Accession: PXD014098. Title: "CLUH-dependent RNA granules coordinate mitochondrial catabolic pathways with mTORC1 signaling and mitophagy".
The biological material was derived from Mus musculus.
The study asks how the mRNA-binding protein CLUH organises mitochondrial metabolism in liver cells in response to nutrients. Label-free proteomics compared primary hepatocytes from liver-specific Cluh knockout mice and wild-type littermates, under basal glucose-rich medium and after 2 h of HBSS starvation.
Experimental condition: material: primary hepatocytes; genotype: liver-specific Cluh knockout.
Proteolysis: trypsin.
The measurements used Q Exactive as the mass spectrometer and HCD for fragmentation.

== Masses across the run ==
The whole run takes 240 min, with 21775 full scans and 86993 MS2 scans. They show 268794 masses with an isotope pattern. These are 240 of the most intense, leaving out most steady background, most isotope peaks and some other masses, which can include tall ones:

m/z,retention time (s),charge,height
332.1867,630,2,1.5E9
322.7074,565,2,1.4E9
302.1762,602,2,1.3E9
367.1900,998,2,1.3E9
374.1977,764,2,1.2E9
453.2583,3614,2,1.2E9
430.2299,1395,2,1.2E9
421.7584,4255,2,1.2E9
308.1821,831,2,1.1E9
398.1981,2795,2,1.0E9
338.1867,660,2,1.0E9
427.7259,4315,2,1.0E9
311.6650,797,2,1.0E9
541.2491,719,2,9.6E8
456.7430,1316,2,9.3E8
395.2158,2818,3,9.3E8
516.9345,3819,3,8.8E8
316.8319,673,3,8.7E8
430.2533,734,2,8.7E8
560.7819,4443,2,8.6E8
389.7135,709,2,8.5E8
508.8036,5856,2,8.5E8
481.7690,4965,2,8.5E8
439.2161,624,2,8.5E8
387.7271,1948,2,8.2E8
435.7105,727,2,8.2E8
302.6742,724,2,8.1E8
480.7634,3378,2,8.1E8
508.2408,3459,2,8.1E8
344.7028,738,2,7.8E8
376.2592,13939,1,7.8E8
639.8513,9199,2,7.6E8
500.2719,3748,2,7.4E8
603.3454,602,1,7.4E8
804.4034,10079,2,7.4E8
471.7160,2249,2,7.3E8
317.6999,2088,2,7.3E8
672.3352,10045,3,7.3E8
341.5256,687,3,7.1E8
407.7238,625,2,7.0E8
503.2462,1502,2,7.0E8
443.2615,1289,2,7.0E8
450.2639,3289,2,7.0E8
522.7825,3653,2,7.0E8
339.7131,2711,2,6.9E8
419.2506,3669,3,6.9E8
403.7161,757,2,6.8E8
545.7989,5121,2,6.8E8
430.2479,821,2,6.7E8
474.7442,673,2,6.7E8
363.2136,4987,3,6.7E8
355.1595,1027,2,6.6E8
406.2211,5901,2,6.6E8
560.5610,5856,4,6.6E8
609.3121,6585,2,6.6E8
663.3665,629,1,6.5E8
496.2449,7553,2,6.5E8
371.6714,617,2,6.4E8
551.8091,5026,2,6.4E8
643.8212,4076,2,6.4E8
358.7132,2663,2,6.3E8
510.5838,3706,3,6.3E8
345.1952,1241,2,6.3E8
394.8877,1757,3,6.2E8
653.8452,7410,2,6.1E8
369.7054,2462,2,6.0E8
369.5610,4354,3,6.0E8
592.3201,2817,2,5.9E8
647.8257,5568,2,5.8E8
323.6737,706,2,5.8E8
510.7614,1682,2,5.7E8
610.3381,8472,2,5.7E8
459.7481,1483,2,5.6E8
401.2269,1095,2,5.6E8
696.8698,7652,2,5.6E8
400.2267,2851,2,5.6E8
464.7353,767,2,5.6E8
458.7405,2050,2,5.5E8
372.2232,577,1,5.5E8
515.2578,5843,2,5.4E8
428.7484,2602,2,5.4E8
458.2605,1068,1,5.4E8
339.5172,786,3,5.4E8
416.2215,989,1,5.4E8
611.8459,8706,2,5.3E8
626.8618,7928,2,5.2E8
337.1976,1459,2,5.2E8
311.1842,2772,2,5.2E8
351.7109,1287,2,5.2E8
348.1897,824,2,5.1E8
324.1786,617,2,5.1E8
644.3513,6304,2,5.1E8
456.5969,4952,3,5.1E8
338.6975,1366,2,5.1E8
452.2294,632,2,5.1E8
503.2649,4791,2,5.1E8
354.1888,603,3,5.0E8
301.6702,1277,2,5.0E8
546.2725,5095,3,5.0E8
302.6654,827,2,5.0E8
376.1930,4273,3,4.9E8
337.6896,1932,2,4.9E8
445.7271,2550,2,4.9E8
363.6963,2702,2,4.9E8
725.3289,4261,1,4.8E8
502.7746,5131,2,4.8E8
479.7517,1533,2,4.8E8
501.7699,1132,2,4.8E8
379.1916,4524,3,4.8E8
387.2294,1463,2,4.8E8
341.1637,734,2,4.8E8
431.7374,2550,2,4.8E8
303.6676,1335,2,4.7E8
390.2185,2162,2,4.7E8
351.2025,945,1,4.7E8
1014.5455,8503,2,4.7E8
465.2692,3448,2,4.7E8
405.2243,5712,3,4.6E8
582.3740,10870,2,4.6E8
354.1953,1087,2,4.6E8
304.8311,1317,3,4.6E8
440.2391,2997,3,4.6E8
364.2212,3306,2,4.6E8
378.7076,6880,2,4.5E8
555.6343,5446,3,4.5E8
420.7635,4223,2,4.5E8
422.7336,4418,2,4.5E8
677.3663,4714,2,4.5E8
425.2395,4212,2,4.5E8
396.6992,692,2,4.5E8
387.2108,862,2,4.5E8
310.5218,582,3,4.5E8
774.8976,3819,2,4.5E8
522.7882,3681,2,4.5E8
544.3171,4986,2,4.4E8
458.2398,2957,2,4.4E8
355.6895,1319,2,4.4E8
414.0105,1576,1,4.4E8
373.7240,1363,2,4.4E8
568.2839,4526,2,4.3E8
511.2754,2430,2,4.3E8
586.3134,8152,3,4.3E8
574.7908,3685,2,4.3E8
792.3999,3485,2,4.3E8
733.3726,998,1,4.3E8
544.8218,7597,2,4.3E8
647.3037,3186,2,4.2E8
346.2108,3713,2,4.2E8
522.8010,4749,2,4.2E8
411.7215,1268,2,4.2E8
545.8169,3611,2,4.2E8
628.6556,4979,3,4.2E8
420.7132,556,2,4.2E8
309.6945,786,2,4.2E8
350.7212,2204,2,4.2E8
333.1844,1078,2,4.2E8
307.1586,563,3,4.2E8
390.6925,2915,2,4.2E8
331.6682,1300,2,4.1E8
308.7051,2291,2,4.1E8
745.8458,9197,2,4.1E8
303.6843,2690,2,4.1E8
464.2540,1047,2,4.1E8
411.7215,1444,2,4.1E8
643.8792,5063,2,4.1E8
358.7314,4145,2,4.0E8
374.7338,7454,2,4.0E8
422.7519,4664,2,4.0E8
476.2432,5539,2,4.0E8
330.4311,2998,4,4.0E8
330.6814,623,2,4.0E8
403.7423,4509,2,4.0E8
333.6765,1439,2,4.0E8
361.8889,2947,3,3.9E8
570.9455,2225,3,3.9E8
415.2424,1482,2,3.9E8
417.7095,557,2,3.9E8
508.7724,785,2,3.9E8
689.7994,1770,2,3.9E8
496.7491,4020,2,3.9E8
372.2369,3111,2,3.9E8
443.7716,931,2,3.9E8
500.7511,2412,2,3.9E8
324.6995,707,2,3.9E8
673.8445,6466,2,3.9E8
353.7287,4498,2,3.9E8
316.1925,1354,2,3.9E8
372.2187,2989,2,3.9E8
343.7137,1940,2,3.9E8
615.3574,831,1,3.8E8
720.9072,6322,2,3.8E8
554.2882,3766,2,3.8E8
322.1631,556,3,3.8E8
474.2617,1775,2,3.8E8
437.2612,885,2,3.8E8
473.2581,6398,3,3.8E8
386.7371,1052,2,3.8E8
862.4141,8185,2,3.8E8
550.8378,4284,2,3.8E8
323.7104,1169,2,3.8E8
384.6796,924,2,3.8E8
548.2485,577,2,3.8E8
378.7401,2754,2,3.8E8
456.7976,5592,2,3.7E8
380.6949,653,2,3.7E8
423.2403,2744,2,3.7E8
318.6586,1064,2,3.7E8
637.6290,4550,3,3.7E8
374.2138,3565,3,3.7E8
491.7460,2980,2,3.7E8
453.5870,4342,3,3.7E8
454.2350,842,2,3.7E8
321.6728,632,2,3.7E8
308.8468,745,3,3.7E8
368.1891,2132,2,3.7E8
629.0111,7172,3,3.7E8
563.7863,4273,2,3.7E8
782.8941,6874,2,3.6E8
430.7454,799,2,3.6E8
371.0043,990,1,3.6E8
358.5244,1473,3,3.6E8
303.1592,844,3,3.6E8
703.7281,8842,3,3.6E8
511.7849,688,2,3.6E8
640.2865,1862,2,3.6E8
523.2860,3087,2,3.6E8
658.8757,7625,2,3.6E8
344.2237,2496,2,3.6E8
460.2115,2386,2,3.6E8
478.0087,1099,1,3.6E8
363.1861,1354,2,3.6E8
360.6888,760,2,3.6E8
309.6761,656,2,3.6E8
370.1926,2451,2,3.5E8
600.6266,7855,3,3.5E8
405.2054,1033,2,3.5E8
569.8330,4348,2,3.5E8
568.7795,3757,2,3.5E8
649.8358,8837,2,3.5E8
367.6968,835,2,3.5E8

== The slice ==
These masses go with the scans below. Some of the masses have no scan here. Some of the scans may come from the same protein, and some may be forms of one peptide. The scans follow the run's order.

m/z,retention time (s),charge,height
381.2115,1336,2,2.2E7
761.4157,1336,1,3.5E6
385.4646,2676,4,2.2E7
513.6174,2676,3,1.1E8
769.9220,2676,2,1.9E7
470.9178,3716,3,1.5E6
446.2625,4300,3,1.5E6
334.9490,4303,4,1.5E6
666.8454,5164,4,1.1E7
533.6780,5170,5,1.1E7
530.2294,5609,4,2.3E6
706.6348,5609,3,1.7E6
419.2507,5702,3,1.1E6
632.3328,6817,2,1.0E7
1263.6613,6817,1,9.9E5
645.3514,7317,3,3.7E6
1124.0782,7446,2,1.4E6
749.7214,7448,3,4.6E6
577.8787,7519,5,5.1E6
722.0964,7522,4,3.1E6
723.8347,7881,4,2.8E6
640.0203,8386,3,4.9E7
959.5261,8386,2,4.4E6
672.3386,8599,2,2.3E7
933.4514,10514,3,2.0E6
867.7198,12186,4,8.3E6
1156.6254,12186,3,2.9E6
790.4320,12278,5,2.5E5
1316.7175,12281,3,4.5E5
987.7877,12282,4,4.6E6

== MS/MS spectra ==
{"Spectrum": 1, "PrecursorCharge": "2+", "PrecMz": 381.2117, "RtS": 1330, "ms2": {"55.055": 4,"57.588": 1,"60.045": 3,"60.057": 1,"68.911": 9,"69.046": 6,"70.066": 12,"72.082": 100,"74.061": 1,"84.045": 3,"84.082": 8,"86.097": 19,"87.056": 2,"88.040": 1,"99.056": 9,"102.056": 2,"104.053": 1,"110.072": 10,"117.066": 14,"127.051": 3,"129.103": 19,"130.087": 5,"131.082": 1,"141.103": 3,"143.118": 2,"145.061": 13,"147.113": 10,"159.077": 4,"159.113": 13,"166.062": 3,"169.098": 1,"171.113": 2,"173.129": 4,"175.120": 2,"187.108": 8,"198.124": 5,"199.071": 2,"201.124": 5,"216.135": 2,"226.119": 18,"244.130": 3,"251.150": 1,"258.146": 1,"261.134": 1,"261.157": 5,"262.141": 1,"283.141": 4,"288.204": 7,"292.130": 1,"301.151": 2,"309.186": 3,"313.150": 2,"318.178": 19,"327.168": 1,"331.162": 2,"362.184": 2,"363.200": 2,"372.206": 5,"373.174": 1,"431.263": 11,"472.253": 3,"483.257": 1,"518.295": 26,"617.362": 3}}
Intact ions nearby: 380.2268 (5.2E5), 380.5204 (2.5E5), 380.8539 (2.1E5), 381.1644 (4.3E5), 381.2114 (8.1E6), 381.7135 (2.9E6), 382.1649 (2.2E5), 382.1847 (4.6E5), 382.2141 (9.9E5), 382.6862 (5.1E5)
Candidate: GSVSLGNK
Probability correct: 99%
Protein: Sorbitol dehydrogenase (Sord, Q64442)
Assigned peaks:
60.045: imm. S
72.082: imm. V
84.082: imm. K-NH3
86.097: imm. L/I
87.056: imm. N
117.066: a2+
127.051: b2-H2O+
129.103: y1-H2O+
130.087: y1-NH3+
143.118: internal LG-CO
145.061: b2+
147.113: y1+
159.113: internal SV-CO
169.098: internal SV-H2O
171.113: internal LG
173.129: internal SL-CO
187.108: internal SV
201.124: internal SL
216.135: y4++
226.119: b3-H2O+
244.130: b3+
258.146: internal SLG
261.157: y2+
301.151: y3-NH3+
309.186: y6++
313.150: b4-H2O+
318.178: y3+
331.162: b4+
372.206: precursor-H2O++
431.263: y4+
483.257: b6-H2O+
518.295: y5+
617.362: y6+

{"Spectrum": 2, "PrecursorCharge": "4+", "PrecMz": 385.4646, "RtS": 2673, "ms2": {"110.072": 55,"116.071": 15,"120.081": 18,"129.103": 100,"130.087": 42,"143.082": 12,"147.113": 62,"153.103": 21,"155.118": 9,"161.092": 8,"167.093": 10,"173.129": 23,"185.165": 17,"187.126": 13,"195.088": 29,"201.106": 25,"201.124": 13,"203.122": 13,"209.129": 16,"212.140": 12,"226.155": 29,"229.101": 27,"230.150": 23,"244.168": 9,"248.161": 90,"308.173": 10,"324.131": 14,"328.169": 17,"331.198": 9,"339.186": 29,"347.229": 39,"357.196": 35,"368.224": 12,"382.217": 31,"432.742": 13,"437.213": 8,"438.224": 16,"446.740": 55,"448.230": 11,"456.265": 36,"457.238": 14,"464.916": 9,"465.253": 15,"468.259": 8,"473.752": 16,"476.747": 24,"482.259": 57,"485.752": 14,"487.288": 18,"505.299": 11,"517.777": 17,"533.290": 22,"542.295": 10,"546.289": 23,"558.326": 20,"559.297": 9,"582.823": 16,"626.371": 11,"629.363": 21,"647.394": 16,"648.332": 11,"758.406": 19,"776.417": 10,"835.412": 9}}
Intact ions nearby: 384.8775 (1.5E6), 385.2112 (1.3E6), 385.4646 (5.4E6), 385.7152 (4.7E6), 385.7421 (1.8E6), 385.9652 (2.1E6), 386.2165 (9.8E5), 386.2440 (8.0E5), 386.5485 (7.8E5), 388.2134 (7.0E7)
Candidate: KPMVLGHEAAGTVTK
Probability correct: 99%
Protein: Sorbitol dehydrogenase (Sord, Q64442)
Assigned peaks:
110.072: imm. H
116.071: y2-NH3++
129.103: y1-H2O+
130.087: y1-NH3+
143.082: internal AA
147.113: y1+
167.093: internal GH-CO
173.129: internal TV-CO
195.088: internal GH
201.106: internal PM-CO
201.124: internal TV
209.129: b2-NH3+
226.155: b2+
229.101: internal PM
230.150: y2-H2O+
248.161: y2+
308.173: internal LGH
324.131: internal GHE
328.169: internal PMV
339.186: b3-H2O+
347.229: y3+
357.196: b3+
382.217: b7++
437.213: internal LGHE
438.224: b8-NH3++
446.740: b8++
456.265: b4+
457.238: y9++
464.916: b14+++
465.253: b14+++ isotope
476.747: y10-H2O++
482.259: b9++
485.752: y10++
487.288: y5-H2O+
505.299: y5+
517.777: b10++
533.290: y11-H2O++
542.295: y11++
546.289: b11++
558.326: y6-H2O+
582.823: y12-H2O++
626.371: b6+
629.363: y7-H2O+
758.406: y8-H2O+
776.417: y8+

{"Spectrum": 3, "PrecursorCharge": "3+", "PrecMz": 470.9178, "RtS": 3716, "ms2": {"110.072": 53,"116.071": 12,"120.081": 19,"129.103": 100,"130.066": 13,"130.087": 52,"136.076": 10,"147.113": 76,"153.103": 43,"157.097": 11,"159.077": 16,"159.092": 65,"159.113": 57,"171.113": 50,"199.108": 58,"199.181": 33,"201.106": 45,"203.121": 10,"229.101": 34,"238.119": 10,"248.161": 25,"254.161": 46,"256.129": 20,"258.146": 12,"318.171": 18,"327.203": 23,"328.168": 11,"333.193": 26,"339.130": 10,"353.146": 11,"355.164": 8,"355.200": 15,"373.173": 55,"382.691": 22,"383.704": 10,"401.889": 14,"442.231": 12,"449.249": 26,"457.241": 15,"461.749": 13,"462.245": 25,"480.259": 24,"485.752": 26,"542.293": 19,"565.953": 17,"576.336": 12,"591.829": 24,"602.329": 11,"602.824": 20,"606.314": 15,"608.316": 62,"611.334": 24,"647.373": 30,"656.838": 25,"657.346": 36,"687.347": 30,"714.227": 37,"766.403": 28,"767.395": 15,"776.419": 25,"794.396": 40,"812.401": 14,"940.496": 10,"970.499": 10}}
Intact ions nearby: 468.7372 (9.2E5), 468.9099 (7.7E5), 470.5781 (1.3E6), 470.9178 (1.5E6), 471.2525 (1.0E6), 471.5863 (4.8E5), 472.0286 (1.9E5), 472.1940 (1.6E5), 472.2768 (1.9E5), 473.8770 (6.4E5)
Relative to scan 2, the neutral mass is about 128.10 Da lighter. Shared peaks include that scan's y1+, y2+, y8+, y9++, y10++ and y11++. Moved by the same mass, divided by the ion's charge: that scan's b3+ to 229.101 (b2+ here), b4+ to 328.168 (b3+ here), b7++ to 318.171 (b6++ here), b8++ to 382.691 (b7++ here).
Candidate: PMVLGHEAAGTVTK
Probability correct: 99%
Protein: Sorbitol dehydrogenase (Sord, Q64442)
Assigned peaks:
110.072: imm. H
116.071: y2-NH3++
129.103: y1-H2O+
130.087: y1-NH3+
147.113: y1+
201.106: a2+
229.101: b2+
248.161: y2+
258.146: internal GTV
318.171: b6++
328.168: b3+
382.691: b7++
457.241: y9++
485.752: y10++
542.293: y11++
576.336: y6+
591.829: y12++
647.373: y7+
657.346: y13++
776.419: y8+
970.499: y10+

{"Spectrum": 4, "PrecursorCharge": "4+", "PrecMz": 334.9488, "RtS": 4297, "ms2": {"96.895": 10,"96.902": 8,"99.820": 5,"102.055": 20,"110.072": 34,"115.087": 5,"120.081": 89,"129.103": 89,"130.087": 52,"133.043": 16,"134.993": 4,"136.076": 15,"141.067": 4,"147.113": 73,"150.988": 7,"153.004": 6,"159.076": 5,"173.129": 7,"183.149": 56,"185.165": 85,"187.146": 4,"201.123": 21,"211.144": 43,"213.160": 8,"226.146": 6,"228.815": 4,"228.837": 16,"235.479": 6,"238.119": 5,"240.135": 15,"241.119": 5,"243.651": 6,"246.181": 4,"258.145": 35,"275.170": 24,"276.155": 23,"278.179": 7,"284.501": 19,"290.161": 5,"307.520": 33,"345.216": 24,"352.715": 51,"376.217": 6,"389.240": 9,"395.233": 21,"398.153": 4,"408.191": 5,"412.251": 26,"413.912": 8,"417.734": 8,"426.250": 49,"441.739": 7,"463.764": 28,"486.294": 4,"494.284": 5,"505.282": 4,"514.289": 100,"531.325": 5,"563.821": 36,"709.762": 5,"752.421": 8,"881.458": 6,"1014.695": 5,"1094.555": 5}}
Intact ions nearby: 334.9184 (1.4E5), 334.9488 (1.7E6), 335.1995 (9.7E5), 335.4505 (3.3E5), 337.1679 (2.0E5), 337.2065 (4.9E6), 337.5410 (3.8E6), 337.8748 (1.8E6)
Candidate: PLVTHRFPLEK
Probability correct: 99%
Protein: Sorbitol dehydrogenase (Sord, Q64442)
Assigned peaks:
102.055: imm. E
110.072: imm. H
120.081: imm. F
129.103: y1-H2O+
130.087: y1-NH3+
147.113: y1+
173.129: internal VT-CO
183.149: a2+
185.165: internal LV-CO
201.123: internal VT
211.144: b2+
213.160: internal LV
235.479: b6+++
243.651: y4++
258.145: y2-H2O+
276.155: y2+
284.501: b7+++
352.715: b6++
376.217: y9+++
389.240: y3+
395.233: y6++
413.912: y10+++
417.734: b7-NH3++
426.250: b7++
463.764: y7++
486.294: y4+
494.284: internal VTHR
505.282: y8-H2O++
514.289: y8++
563.821: y9++

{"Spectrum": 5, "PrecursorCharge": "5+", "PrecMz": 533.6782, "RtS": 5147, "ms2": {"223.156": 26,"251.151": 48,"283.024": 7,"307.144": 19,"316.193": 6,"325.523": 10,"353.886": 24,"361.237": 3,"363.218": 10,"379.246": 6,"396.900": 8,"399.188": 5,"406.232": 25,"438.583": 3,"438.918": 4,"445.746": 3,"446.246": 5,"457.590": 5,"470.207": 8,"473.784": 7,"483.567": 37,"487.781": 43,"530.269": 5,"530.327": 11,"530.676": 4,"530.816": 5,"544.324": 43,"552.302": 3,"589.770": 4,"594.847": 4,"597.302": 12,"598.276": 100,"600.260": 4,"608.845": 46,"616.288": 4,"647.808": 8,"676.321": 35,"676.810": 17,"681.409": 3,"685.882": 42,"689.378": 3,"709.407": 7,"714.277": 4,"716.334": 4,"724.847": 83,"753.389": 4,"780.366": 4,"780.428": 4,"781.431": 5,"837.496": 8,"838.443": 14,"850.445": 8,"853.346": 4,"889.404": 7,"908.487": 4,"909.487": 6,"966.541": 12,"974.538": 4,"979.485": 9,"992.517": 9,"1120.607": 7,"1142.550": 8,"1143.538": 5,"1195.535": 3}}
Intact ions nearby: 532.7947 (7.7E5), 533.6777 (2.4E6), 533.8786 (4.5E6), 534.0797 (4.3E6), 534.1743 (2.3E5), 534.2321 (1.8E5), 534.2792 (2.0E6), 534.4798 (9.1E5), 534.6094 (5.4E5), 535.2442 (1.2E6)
Candidate: HLKPGDRVAIEPGVPREVDEYC[Carbamidomethyl]K
Probability correct: 99%
Protein: Sorbitol dehydrogenase (Sord, Q64442)
Assigned peaks:
223.156: a2+
251.151: b2+
307.144: y2+
325.523: b9+++
361.237: b3-H2O+
363.218: b10+++
379.246: b3+
399.188: y9+++
406.232: b11+++
438.583: b12+++
438.918: b12+++ isotope
457.590: b13+++
470.207: y3+
483.567: y12+++
487.781: b9++
530.269: precursor-NH3^5
544.324: b10++
597.302: internal PREVD
598.276: y9++
608.845: b11++
647.808: y10++
676.321: y11++
685.882: b13++
689.378: b19+++
714.277: y5+
716.334: y12-NH3++
724.847: y12++
780.366: y13-H2O++
1195.535: y9+

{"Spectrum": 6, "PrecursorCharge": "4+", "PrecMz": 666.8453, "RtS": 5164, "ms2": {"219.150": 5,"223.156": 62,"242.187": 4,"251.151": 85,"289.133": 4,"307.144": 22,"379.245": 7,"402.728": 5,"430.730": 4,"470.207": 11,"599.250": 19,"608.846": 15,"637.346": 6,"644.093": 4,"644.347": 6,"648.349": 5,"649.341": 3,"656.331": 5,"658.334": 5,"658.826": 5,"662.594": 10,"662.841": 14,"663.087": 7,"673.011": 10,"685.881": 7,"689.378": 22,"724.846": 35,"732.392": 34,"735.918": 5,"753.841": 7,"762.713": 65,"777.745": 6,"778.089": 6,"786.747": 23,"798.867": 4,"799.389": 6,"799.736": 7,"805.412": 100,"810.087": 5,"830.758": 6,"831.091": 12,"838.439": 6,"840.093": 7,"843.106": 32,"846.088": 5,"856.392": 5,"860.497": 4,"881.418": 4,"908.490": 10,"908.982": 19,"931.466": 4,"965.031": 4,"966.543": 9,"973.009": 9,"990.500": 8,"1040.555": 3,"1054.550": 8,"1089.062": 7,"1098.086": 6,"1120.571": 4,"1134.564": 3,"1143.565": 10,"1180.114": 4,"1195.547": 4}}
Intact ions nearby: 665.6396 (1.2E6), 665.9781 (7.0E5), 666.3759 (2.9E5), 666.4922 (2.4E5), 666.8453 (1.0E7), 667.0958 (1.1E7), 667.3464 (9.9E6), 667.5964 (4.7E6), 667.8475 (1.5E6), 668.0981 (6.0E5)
Same neutral mass as scan 5, at another charge and at about the same time. Shared peaks include scan 5's b3+, b11++, b13++, b19+++, y2+, y3+, y9+ and y12++.
Candidate: HLKPGDRVAIEPGVPREVDEYC[Carbamidomethyl]K
Probability correct: 99%
Protein: Sorbitol dehydrogenase (Sord, Q64442)
Assigned peaks:
223.156: a2+
242.187: internal LK
251.151: b2+
289.133: y2-H2O+
307.144: y2+
379.245: b3+
402.728: b7++
470.207: y3+
599.250: y4+
608.846: b11++
648.349: b6+
662.594: precursor-NH3++++
662.841: precursor-NH3++++ isotope
663.087: precursor-NH3++++ 2nd isotope
673.011: y17+++
685.881: b13++
689.378: b19+++
724.846: y12++
732.392: b20+++
762.713: y20+++
786.747: b21+++
805.412: y21+++
840.093: b22+++
843.106: y22+++
1098.086: b20++
1134.564: y20-H2O++
1143.565: y20++
1195.547: y9+

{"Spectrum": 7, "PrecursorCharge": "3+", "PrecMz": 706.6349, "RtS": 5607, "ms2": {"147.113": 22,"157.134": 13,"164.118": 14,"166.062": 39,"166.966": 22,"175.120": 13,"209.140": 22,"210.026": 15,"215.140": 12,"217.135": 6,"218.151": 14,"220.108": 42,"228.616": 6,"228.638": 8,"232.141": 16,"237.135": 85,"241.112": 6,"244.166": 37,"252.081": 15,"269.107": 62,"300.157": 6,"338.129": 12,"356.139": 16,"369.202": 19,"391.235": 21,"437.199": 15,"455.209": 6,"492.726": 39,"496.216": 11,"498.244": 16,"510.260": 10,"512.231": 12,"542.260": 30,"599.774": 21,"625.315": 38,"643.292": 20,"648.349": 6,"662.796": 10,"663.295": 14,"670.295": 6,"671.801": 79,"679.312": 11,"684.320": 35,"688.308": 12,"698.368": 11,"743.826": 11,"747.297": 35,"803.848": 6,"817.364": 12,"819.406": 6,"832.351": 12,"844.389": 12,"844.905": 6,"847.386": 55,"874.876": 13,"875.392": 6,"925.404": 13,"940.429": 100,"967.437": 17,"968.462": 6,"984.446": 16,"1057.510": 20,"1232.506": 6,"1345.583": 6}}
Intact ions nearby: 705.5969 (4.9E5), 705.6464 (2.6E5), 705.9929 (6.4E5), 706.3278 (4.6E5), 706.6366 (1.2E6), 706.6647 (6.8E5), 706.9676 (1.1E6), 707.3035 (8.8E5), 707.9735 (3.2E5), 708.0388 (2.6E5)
Candidate: MHSVGIC[Trioxidation]GSDVHYWEHGR
Probability correct: 90%
Protein: Sorbitol dehydrogenase (Sord, Q64442)
Assigned peaks:
175.120: y1+
209.140: internal VH-CO
232.141: y2+
237.135: internal VH
241.112: a2+
269.107: b2+
338.129: b3-H2O+
356.139: b3+
369.202: y3+
437.199: b4-H2O+
455.209: b4+
492.726: y7++
498.244: y4+
512.231: b5+
542.260: y8++
599.774: y9++
625.315: b6+
643.292: y10++
662.796: y11-H2O++
663.295: y11-NH3++
671.801: y11++
684.320: y5+
747.297: y12++
803.848: y13++
832.351: y14++
847.386: y6+
925.404: y16++
984.446: y7+

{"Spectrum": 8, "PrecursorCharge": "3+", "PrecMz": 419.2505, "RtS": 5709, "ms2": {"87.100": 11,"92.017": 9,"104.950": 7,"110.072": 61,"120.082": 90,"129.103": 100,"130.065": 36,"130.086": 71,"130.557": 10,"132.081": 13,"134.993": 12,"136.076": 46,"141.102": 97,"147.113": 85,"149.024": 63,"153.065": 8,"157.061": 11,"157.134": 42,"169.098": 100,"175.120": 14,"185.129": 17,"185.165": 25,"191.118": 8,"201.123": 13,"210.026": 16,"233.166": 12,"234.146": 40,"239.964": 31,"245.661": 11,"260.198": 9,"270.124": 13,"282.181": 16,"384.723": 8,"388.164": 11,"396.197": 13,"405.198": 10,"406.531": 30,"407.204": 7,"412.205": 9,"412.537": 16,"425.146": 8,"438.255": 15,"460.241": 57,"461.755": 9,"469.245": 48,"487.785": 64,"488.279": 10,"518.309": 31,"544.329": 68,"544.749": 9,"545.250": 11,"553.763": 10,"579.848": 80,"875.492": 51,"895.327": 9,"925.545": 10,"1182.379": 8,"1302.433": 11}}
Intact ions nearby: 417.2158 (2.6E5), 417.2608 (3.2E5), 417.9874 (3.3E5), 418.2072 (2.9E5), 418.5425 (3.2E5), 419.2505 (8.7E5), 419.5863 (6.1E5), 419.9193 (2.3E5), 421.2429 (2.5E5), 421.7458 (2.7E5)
Candidate: no confident match

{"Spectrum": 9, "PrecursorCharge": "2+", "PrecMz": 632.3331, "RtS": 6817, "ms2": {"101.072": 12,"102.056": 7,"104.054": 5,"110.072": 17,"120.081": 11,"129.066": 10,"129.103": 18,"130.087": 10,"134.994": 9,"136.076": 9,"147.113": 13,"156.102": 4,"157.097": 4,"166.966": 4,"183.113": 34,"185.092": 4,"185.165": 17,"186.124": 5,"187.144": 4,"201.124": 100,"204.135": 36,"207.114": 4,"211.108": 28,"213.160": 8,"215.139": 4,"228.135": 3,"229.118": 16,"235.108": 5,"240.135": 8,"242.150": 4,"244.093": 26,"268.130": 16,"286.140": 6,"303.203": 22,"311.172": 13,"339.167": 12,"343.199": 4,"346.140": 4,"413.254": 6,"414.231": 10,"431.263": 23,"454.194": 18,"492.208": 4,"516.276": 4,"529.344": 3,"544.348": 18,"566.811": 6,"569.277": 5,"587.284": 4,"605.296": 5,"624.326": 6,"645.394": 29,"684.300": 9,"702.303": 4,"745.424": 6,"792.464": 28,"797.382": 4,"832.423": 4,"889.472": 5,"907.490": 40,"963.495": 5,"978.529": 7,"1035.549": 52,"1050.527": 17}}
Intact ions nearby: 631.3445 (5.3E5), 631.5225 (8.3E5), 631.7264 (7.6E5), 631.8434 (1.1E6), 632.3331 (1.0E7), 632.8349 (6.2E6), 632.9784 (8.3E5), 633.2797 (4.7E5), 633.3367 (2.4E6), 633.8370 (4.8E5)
Candidate: EVGADFTIQVGK
Probability correct: 99%
Protein: Sorbitol dehydrogenase (Sord, Q64442)
Assigned peaks:
101.072: imm. Q
102.056: a1+
120.081: imm. F
129.066: internal GA
129.103: y1-H2O+
130.087: y1-NH3+
147.113: y1+
157.097: internal VG
186.124: y2-H2O+
187.144: internal TI-CO
201.124: a2+
204.135: y2+
211.108: b2-H2O+
215.139: internal TI
228.135: internal QV
229.118: b2+
242.150: internal IQ
244.093: internal GAD
268.130: b3-H2O+
286.140: b3+
303.203: y3+
339.167: b4-H2O+
343.199: internal TIQ
413.254: y4-H2O+
414.231: y4-NH3+
431.263: y4+
454.194: b5-H2O+
544.348: y5+
645.394: y6+
792.464: y7+
889.472: y8-H2O+
907.490: y8+
978.529: y9+
1035.549: y10+
Probably mixed in: VLSSMTDAVLAR/2 at m/z 631.84, with b2+ 213.160, y5+ 529.344, y7+ 745.424, y9+ 963.495, y10+ 1050.527

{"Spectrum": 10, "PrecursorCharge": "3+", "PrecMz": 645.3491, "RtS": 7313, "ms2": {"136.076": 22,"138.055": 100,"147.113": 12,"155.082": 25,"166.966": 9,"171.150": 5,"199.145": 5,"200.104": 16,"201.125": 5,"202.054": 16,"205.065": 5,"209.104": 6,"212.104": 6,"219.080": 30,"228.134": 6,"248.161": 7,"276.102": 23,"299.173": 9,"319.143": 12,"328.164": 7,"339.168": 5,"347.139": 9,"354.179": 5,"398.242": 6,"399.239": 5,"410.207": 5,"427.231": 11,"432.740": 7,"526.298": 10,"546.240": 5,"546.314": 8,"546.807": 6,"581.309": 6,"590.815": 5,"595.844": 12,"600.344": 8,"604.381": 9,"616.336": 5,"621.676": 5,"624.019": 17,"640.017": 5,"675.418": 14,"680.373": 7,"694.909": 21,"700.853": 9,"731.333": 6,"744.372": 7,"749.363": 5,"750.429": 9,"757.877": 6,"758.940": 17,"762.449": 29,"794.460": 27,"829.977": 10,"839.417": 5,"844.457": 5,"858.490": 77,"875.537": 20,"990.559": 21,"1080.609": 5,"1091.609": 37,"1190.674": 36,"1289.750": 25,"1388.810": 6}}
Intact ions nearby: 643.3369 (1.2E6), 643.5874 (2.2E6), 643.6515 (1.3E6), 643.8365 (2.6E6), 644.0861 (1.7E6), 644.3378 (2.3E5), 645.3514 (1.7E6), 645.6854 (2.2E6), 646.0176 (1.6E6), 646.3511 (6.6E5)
Candidate: AM[Oxidation]GAAQVVVTDLSASRLTK
Probability correct: 99%
Protein: Sorbitol dehydrogenase (Sord, Q64442)
Assigned peaks:
147.113: y1+
155.082: b2-CH4SO+
171.150: internal VV-CO
199.145: internal VV
200.104: internal AQ
201.125: internal VT
205.065: internal M[Oxidation]G
212.104: b3-CH4SO+
219.080: b2+
228.134: internal QV
248.161: y2+
276.102: b3+
299.173: internal AQV
319.143: a4+
328.164: internal GAAQ
347.139: b4+
354.179: b5-CH4SO+
398.242: internal AQVV
546.240: b6+
546.314: y10++
581.309: b7-CH4SO+
595.844: y11++
604.381: y5+
621.676: y18+++
624.019: precursor-CH4SO+++
675.418: y6+
680.373: b8-CH4SO+
694.909: y13++
744.372: b8+
750.429: y14-NH3++
758.940: y14++
762.449: y7+
794.460: y15++
829.977: y16++
858.490: y17++
875.537: y8+
990.559: y9+
1091.609: y10+
1190.674: y11+
1289.750: y12+
1388.810: y13+

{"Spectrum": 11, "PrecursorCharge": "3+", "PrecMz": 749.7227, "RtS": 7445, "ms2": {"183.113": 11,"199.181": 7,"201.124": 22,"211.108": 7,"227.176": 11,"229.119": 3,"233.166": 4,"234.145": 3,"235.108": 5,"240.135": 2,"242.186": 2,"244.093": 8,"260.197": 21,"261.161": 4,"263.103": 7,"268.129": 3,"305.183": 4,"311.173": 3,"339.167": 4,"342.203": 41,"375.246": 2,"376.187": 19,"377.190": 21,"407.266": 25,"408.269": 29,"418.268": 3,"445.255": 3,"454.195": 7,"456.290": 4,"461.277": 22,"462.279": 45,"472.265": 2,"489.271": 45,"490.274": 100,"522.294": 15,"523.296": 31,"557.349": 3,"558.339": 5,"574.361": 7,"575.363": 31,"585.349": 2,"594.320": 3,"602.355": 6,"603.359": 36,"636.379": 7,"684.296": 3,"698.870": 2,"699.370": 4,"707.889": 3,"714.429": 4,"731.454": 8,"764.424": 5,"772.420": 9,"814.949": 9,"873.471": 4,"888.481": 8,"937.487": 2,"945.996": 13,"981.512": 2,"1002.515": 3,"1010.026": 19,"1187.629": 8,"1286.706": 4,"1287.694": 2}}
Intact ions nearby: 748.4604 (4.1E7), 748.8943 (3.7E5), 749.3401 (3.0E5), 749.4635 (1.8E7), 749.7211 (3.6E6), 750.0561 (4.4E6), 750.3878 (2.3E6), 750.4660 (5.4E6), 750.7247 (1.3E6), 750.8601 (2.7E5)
Against scan 9, this peptide measures about 983.49 Da heavier. The peaks in common include that scan's b2+. Moved by the same mass: scan 9's y2+ to 1187.629 (y11+ here), y3+ to 1286.706 (y12+ here).
Candidate: EVGADFTIQVGKETPQEIASK
Probability correct: 99%
Protein: Sorbitol dehydrogenase (Sord, Q64442)
Assigned peaks:
201.124: a2+
211.108: b2-H2O+
229.119: b2+
234.145: y2+
244.093: internal GAD
268.129: b3-H2O+
305.183: y3+
339.167: b4-H2O+
418.268: y4+
454.195: b5-H2O+
594.320: y11++
698.870: y13-H2O++
699.370: y13-NH3++
707.889: y13++
764.424: y14++
772.420: y7+
814.949: y15++
873.471: y8+
888.481: y16++
937.487: y17-NH3++
945.996: y17++
981.512: y18++
1002.515: y9+
1010.026: y19++
1187.629: y11+
1286.706: y12+

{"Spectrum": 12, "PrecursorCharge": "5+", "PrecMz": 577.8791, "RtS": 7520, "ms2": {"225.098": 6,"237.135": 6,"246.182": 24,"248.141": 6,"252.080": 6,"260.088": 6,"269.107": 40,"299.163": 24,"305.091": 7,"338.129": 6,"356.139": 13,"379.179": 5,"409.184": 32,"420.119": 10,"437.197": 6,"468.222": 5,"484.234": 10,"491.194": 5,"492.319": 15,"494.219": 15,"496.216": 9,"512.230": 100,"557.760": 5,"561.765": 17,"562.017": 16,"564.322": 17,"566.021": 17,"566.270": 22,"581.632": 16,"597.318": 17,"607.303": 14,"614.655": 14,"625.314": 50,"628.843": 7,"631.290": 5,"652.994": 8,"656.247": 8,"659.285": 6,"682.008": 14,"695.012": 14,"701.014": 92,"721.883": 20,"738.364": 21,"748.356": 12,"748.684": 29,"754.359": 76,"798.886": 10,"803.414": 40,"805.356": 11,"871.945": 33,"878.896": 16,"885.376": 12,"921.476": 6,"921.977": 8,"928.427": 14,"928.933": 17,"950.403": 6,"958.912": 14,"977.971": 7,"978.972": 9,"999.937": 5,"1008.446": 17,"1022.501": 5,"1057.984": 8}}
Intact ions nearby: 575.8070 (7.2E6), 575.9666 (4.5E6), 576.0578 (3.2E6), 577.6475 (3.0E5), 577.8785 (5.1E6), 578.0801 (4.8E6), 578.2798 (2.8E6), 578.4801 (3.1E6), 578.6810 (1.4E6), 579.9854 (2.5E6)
Compared with scan 7, the neutral mass is about 767.48 Da heavier. The peaks in common include scan 7's b2+, b3+, b5+ and b6+.
Candidate: MHSVGIC[Carbamidomethyl]GSDVHYWEHGRIGDFVVK
Probability correct: 99%
Protein: Sorbitol dehydrogenase (Sord, Q64442)
Assigned peaks:
225.098: internal HS
237.135: internal VH
246.182: y2+
260.088: internal GSD
269.107: b2+
305.091: internal C[Carbamidomethyl]GS
338.129: b3-H2O+
356.139: b3+
420.119: internal C[Carbamidomethyl]GSD
437.197: b4-H2O+
484.234: a5+
492.319: y4+
494.219: b5-H2O+
512.230: b5+
564.322: y10++
581.632: y14+++
597.318: a6+
607.303: b6-H2O+
614.655: y15+++
625.314: b6+
628.843: y11++
652.994: y16+++
682.008: y17+++
701.014: y18+++
721.883: y12++
754.359: y19+++
803.414: y13++
871.945: y14++
921.476: y15++
921.977: y15++ isotope
1022.501: y17++

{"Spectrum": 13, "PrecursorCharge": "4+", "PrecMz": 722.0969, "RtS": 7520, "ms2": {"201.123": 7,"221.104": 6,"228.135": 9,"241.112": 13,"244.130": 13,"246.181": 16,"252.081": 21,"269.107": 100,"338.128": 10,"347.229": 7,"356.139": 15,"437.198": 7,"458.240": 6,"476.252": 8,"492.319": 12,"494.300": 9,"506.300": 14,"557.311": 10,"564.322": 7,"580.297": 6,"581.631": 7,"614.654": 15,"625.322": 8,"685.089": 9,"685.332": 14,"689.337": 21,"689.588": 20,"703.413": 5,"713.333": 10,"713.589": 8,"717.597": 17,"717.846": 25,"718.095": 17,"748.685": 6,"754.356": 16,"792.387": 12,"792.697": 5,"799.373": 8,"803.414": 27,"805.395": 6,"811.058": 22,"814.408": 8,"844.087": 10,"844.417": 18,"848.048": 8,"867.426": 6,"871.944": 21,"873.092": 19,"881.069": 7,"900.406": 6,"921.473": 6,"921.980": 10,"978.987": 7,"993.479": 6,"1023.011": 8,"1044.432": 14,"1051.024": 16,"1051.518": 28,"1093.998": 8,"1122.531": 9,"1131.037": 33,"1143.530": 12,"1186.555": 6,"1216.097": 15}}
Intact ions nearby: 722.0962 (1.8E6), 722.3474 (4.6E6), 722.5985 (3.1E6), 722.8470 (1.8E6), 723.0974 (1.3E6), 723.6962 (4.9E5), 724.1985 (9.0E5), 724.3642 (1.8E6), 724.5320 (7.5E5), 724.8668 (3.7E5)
Same neutral mass as scan 12, in a different charge state and at about the same time. Recurring here: that scan's y4+, y10++, y13++, y14++, y14+++, y15++, y15+++ and y19+++.
Candidate: MHSVGIC[Carbamidomethyl]GSDVHYWEHGRIGDFVVK
Probability correct: 99%
Protein: Sorbitol dehydrogenase (Sord, Q64442)
Assigned peaks:
241.112: a2+
244.130: internal SVG
246.181: y2+
269.107: b2+
338.128: b3-H2O+
356.139: b3+
437.198: b4-H2O+
492.319: y4+
564.322: y10++
581.631: y14+++
614.654: y15+++
625.322: b6+
689.337: y24++++
689.588: y24++++ isotope
717.597: precursor-H2O++++
717.846: precursor-NH3++++
718.095: precursor-NH3++++ isotope
754.356: y19+++
803.414: y13++
811.058: y21+++
844.087: y22+++
844.417: y22+++ isotope
871.944: y14++
873.092: y23+++
921.473: y15++
921.980: y15++ isotope
978.987: y16++
1044.432: b10+
1051.024: y18++
1051.518: y18++ isotope
1122.531: y19-NH3++
1131.037: y19++
1216.097: y21++

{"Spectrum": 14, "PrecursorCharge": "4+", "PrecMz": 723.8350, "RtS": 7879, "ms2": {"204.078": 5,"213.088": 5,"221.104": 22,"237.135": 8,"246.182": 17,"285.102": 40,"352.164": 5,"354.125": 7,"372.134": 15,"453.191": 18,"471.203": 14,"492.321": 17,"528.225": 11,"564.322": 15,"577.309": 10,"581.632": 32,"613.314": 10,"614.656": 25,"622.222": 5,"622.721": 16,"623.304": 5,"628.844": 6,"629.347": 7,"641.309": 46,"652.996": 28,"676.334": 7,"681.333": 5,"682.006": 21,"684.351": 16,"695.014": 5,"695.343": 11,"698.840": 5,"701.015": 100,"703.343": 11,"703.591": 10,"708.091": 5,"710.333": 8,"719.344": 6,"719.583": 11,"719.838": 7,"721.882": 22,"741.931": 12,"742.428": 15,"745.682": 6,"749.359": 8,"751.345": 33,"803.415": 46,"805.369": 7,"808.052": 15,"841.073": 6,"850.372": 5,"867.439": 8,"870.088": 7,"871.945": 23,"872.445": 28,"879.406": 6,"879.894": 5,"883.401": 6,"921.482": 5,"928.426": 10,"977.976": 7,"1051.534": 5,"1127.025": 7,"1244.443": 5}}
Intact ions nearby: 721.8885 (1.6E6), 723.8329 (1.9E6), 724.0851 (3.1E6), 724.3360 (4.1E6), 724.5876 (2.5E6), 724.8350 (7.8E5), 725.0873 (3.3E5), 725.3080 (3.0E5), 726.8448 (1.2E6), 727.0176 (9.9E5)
Compared with scan 12, this peptide measures about 6.95 Da heavier. The peaks in common include that scan's y13++, y14++, y14+++, y15++, y15+++, y16+++, y17+++ and y18+++.
Candidate: M[Oxidation]HSVGIC[Trioxidation]GSDVHYWEHGRIGDFVVK
Probability correct: 75%
Could also be: MH[Oxidation]SVGIC[Trioxidation]GSDVHYWEHGRIGDFVVK (confidence 10%); something unlisted (confidence 15%)
Protein: Sorbitol dehydrogenase (Sord, Q64442)
Assigned peaks for the first candidate:
221.104: b2-CH4SO+
237.135: internal VH
246.182: y2+
285.102: b2+
352.164: internal DVH
354.125: b3-H2O+
372.134: b3+
453.191: b4-H2O+
471.203: b4+
492.321: y4+
528.225: b5+
564.322: y10++
577.309: b6-CH4SO+
581.632: y14+++
613.314: a6+
614.656: y15+++
623.304: b6-H2O+
628.844: y11++
629.347: y11++ isotope
641.309: b6+
652.996: y16+++
682.006: y17+++
701.015: y18+++
719.583: precursor-NH3++++
719.838: precursor-NH3++++ isotope
721.882: y12++
751.345: y19+++
803.415: y13++
808.052: y21+++
841.073: y22+++
870.088: y23+++
871.945: y14++
872.445: y14++ isotope
921.482: y15++

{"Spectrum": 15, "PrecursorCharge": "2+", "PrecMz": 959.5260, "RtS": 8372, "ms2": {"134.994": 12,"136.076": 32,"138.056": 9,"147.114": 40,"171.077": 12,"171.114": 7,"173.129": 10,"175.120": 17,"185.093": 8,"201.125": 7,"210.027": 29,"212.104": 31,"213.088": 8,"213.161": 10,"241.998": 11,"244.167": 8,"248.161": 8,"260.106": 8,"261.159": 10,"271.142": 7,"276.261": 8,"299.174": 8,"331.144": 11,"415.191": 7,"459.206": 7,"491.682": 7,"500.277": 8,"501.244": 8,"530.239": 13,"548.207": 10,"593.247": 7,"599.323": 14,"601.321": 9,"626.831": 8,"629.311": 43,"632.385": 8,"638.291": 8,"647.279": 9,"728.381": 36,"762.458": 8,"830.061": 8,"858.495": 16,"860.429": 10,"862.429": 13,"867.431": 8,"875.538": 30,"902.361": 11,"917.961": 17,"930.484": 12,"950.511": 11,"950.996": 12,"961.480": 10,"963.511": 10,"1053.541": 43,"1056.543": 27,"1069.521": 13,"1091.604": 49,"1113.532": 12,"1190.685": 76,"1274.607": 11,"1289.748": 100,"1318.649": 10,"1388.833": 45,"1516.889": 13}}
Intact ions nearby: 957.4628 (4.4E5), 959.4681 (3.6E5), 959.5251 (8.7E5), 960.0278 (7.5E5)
Compared with scan 10, the neutral mass is about 15.99 Da lighter. Recurring here: scan 10's y2+, y7+, y8+, y10+, y11+, y12+, y13+ and y17++. Moved by the same mass: that scan's b3+ to 260.106, b4+ to 331.144, b6+ to 530.239, b8+ to 728.381.
Candidate: AMGAAQVVVTDLSASRLTK
Probability correct: 99%
Protein: Sorbitol dehydrogenase (Sord, Q64442)
Assigned peaks:
147.114: y1+
173.129: internal VT-CO
201.125: internal VT
248.161: y2+
260.106: b3+
271.142: internal AAQ
299.174: internal AQV
331.144: b4+
530.239: b6+
601.321: a7+
629.311: b7+
728.381: b8+
762.458: y7+
858.495: y17++
875.538: y8+
950.511: precursor-H2O++
950.996: precursor-NH3++
1091.604: y10+
1190.685: y11+
1289.748: y12+
1388.833: y13+
1516.889: y14+

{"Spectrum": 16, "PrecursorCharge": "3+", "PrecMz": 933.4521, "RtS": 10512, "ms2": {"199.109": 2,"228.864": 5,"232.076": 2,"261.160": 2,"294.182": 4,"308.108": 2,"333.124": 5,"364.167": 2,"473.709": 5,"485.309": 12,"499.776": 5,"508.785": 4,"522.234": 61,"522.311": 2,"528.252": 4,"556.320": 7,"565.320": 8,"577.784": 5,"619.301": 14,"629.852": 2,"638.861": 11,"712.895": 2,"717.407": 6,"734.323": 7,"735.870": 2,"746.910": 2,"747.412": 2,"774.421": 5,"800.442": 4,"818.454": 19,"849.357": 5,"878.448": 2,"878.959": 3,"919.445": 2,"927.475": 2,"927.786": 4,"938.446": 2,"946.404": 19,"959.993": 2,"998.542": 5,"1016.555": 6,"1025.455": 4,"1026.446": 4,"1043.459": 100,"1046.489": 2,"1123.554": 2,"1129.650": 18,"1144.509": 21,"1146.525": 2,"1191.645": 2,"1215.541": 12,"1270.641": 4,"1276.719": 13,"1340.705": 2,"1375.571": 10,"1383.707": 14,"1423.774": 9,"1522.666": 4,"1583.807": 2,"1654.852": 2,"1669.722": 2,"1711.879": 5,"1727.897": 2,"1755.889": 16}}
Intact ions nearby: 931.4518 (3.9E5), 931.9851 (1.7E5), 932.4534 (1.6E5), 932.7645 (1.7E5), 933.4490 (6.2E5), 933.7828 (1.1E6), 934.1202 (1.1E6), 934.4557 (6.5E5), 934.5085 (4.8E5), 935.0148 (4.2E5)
Candidate: IGRYNLTPTIFFC[Carbamidomethyl]ATPPDDGNLC[Carbamidomethyl]R
Probability correct: 99%
Protein: Sorbitol dehydrogenase (Sord, Q64442)
Assigned peaks:
199.109: internal TP
232.076: internal C[Carbamidomethyl]A
261.160: internal IF
308.108: internal FC[Carbamidomethyl]
333.124: internal C[Carbamidomethyl]AT
473.709: y8++
499.776: b9-H2O++
508.785: b9++
522.234: y9++
556.320: b10-H2O++
565.320: b10++
619.301: y5+
629.852: b11-H2O++
638.861: b11++
717.407: b6+
734.323: y6+
800.442: b7-H2O+
818.454: b7+
849.357: y7+
878.448: b15++
927.786: precursor-NH3+++
946.404: y8+
998.542: b9-H2O+
1016.555: b9+
1025.455: y9-H2O+
1026.446: y9-NH3+
1043.459: y9+
1129.650: b10+
1144.509: y10+
1146.525: y20-NH3++
1215.541: y11+
1276.719: b11+
1375.571: y12+
1423.774: b12+
1522.666: y13+
1583.807: b13+
1654.852: b14+
1669.722: y14+
1727.897: a15+
1755.889: b15+

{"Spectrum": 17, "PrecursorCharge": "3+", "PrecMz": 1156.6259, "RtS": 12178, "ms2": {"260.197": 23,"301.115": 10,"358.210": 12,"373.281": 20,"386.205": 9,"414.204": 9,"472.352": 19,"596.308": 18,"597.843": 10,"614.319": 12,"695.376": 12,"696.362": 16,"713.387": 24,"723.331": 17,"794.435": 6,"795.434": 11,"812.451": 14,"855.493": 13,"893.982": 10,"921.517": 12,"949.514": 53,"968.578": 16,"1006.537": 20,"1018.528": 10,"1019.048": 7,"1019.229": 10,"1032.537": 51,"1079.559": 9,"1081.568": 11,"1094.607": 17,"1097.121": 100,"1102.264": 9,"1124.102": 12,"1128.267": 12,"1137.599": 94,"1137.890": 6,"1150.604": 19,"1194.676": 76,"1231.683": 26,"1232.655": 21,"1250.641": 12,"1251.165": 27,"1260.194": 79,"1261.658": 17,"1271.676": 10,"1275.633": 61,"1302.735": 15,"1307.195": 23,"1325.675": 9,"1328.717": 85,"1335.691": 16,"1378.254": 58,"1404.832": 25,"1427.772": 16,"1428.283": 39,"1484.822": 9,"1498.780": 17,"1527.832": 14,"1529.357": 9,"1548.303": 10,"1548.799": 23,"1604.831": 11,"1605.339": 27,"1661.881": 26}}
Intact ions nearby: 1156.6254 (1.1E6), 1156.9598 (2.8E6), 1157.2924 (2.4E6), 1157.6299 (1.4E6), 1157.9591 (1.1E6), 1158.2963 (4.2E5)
Candidate: GENLSLVVHGPGDIRLENYPIPELGPNDVLLK
Probability correct: 99%
Protein: Sorbitol dehydrogenase (Sord, Q64442)
Assigned peaks:
260.197: y2+
301.115: b3+
373.281: y3+
386.205: a4+
414.204: b4+
472.352: y4+
596.308: b6-H2O+
597.843: y11++
614.319: b6+
695.376: b7-H2O+
696.362: b7-NH3+
713.387: b7+
794.435: b8-H2O+
795.434: b8-NH3+
812.451: b8+
855.493: y8+
893.982: b17++
921.517: a9+
949.514: b9+
968.578: y9+
1006.537: b10+
1032.537: b19++
1094.607: y30+++
1097.121: y19++
1137.599: b21++
1150.604: precursor-H2O+++
1194.676: y11+
1231.683: y22++
1250.641: b23++
1251.165: y23-H2O++
1260.194: y23++
1275.633: b13+
1307.195: b24++
1328.717: y24++
1335.691: b25++
1378.254: y25++
1404.832: y13+
1427.772: y26++
1428.283: y26++ isotope
1498.780: b28++
1527.832: y28++
1548.303: b29++
1548.799: b29++ isotope
1604.831: b30++
1605.339: b30++ isotope

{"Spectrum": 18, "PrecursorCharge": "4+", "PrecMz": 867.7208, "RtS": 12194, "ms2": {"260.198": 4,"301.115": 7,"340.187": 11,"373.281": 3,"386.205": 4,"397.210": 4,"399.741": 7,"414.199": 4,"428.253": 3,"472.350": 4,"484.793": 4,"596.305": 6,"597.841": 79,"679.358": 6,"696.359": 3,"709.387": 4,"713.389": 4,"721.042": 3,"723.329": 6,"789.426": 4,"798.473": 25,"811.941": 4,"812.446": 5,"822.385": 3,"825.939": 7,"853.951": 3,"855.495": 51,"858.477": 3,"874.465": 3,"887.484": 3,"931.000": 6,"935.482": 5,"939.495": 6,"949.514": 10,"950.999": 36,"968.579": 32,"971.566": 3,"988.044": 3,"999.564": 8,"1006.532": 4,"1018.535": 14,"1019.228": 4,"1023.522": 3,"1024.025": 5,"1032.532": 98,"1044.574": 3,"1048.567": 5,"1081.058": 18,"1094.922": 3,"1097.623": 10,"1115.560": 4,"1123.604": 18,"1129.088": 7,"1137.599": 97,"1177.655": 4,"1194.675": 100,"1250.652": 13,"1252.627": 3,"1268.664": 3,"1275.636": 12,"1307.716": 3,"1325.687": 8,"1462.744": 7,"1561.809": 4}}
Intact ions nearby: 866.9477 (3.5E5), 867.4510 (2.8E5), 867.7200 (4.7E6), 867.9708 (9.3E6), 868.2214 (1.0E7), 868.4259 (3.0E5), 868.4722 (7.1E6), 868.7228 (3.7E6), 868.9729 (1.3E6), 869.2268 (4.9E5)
Same neutral mass as scan 17, in a different charge state and at about the same time. Shared peaks include scan 17's b23++, y2+, y3+, y4+, y8+, y9+, y11+ and y11++.
Candidate: GENLSLVVHGPGDIRLENYPIPELGPNDVLLK
Probability correct: 99%
Protein: Sorbitol dehydrogenase (Sord, Q64442)
Assigned peaks:
260.198: y2+
301.115: b3+
340.187: internal IPE
373.281: y3+
386.205: a4+
397.210: internal PELG
399.741: y7++
414.199: b4+
428.253: y8++
472.350: y4+
484.793: y9++
596.305: b6-H2O+
597.841: y11++
696.359: b7-NH3+
713.389: b7+
721.042: b20+++
798.473: y7+
812.446: b8+
855.495: y8+
949.514: b9+
950.999: b18++
968.579: y9+
1006.532: b10+
1023.522: b19-H2O++
1024.025: b19-NH3++
1032.532: b19++
1081.058: b20++
1097.623: y10+
1129.088: b21-NH3++
1137.599: b21++
1177.655: y11-NH3+
1194.675: y11+
1250.652: b23++
1275.636: b13+

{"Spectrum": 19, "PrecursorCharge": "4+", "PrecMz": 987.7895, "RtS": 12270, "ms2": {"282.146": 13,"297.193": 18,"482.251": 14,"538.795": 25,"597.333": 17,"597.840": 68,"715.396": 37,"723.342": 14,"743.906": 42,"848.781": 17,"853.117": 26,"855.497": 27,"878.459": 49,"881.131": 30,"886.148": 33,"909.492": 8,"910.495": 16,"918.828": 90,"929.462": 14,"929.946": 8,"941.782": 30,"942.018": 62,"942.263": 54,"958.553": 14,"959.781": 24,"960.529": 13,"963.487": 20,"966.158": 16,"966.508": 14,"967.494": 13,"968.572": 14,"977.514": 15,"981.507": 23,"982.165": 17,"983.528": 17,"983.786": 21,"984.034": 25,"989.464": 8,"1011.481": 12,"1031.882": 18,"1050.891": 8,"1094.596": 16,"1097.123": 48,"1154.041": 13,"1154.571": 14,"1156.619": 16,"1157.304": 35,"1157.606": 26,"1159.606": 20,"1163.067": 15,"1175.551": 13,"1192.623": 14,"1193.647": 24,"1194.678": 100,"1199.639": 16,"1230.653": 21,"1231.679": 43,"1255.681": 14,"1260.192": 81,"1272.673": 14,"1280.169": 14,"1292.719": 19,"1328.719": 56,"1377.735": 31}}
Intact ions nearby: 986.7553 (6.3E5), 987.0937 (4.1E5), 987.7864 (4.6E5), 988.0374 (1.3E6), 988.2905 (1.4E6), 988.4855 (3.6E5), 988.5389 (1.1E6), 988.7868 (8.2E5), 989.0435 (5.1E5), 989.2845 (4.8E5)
Against scan 17, the neutral mass is about 480.27 Da heavier. Recurring here: that scan's y8+, y9+, y11+, y11++, y19++, y22++, y23++ and y24++. Shifted by that mass, divided by the ion's charge: that scan's b6+ to 1094.596 (b11+ here), b7+ to 1193.647 (b12+ here), b8+ to 1292.719 (b13+ here), b19++ to 1272.673 (b24++ here), b21++ to 1377.735 (b26++ here).
Candidate: [Acetyl]-AAPAKGENLSLVVHGPGDIRLENYPIPELGPNDVLLK
Probability correct: 90%
Protein: Sorbitol dehydrogenase (Sord, Q64442)
Assigned peaks:
282.146: b3+
297.193: internal PAK
482.251: b10-H2O++
538.795: b11-H2O++
597.333: b12++
597.840: y11++
715.396: b14++
743.906: b15++
848.781: b24+++
855.497: y8+
878.459: b18++
881.131: b25+++
886.148: y24+++
918.828: b26+++
963.487: b10-H2O+
968.572: y9+
981.507: b10+
983.528: precursor-NH3++++
983.786: precursor-NH3++++ isotope
984.034: precursor-NH3++++ 2nd isotope
1031.882: b29+++
1050.891: b30+++
1094.596: b11+
1097.123: y19++
1156.619: y32+++
1159.606: b33+++
1192.623: b34+++
1193.647: b12+
1194.678: y11+
1231.679: y22++
1260.192: y23++
1272.673: b24++
1292.719: b13+
1328.719: y24++
1377.735: b26++

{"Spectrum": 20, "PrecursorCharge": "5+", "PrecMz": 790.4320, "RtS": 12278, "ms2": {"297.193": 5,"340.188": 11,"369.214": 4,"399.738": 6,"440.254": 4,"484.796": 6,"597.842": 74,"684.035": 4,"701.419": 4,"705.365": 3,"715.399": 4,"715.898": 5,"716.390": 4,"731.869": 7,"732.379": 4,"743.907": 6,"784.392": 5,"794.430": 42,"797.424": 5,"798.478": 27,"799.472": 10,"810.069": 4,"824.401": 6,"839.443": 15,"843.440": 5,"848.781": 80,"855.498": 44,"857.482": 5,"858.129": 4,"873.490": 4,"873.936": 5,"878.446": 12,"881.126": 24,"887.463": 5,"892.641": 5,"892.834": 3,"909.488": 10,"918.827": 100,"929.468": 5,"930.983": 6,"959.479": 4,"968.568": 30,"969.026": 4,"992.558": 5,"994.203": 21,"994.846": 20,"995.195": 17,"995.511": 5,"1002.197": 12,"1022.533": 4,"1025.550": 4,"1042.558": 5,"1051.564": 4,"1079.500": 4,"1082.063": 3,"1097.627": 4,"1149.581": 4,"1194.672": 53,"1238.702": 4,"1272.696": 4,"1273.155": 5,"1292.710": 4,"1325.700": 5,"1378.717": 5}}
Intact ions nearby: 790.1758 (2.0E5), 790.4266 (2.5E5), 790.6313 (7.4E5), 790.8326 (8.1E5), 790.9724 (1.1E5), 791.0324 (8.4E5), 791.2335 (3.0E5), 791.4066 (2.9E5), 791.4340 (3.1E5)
Same neutral mass as scan 19, in a different charge state and at about the same time. Recurring here: scan 19's b18++, b24+++, b25+++, b26+++, y8+, y9+, y11+ and y11++.
Candidate: [Acetyl]-AAPAKGENLSLVVHGPGDIRLENYPIPELGPNDVLLK
Probability correct: 90%
Protein: Sorbitol dehydrogenase (Sord, Q64442)
Assigned peaks:
297.193: internal PAK
340.188: internal IPE
399.738: y7++
484.796: y9++
597.842: y11++
701.419: y6+
715.399: b14++
715.898: b14++ isotope
743.907: b15++
794.430: b23+++
798.478: y7+
848.781: b24+++
855.498: y8+
878.446: b18++
881.126: b25+++
918.827: b26+++
968.568: y9+
994.203: b28+++
1097.627: y10+
1194.672: y11+
1292.710: b13+

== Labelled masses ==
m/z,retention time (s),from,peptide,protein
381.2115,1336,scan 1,GSVSLGNK,Sord
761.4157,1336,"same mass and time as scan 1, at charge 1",GSVSLGNK,Sord
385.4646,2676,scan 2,KPMVLGHEAAGTVTK,Sord
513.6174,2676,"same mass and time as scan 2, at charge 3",KPMVLGHEAAGTVTK,Sord
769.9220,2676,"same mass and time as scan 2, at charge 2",KPMVLGHEAAGTVTK,Sord
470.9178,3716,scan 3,PMVLGHEAAGTVTK,Sord
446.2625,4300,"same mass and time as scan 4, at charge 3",PLVTHRFPLEK,Sord
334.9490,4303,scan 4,PLVTHRFPLEK,Sord
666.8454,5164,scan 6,HLKPGDRVAIEPGVPREVDEYC[Carbamidomethyl]K,Sord
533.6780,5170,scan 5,HLKPGDRVAIEPGVPREVDEYC[Carbamidomethyl]K,Sord
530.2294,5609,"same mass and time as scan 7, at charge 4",MHSVGIC[Trioxidation]GSDVHYWEHGR,Sord
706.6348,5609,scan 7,MHSVGIC[Trioxidation]GSDVHYWEHGR,Sord
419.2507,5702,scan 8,unassigned,-
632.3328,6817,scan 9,EVGADFTIQVGK,Sord
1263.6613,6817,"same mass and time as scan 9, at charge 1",EVGADFTIQVGK,Sord
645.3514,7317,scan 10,AM[Oxidation]GAAQVVVTDLSASRLTK,Sord
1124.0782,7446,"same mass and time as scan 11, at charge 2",EVGADFTIQVGKETPQEIASK,Sord
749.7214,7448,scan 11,EVGADFTIQVGKETPQEIASK,Sord
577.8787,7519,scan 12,MHSVGIC[Carbamidomethyl]GSDVHYWEHGRIGDFVVK,Sord
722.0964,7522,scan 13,MHSVGIC[Carbamidomethyl]GSDVHYWEHGRIGDFVVK,Sord
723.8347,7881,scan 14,M[Oxidation]HSVGIC[Trioxidation]GSDVHYWEHGRIGDFVVK (site uncertain),Sord
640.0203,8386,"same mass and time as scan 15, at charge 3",AMGAAQVVVTDLSASRLTK,Sord
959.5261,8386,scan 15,AMGAAQVVVTDLSASRLTK,Sord
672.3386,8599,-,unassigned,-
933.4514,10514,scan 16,IGRYNLTPTIFFC[Carbamidomethyl]ATPPDDGNLC[Carbamidomethyl]R,Sord
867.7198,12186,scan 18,GENLSLVVHGPGDIRLENYPIPELGPNDVLLK,Sord
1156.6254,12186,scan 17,GENLSLVVHGPGDIRLENYPIPELGPNDVLLK,Sord
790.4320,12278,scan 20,[Acetyl]-AAPAKGENLSLVVHGPGDIRLENYPIPELGPNDVLLK,Sord
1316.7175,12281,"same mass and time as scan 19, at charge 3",[Acetyl]-AAPAKGENLSLVVHGPGDIRLENYPIPELGPNDVLLK,Sord
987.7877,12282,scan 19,[Acetyl]-AAPAKGENLSLVVHGPGDIRLENYPIPELGPNDVLLK,Sord

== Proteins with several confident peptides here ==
- Scans 1, 2, 3, 4, 5, 6, 7, 9, 10, 11, 12, 13, 14, 15, 16, 17, 18, 19 and 20: 13 peptides of Sorbitol dehydrogenase (Sord, Q64442). These scans cover residues 2-78, 85-131, 168-175, 194-212, 215-235 and 320-330 of its 357 residues.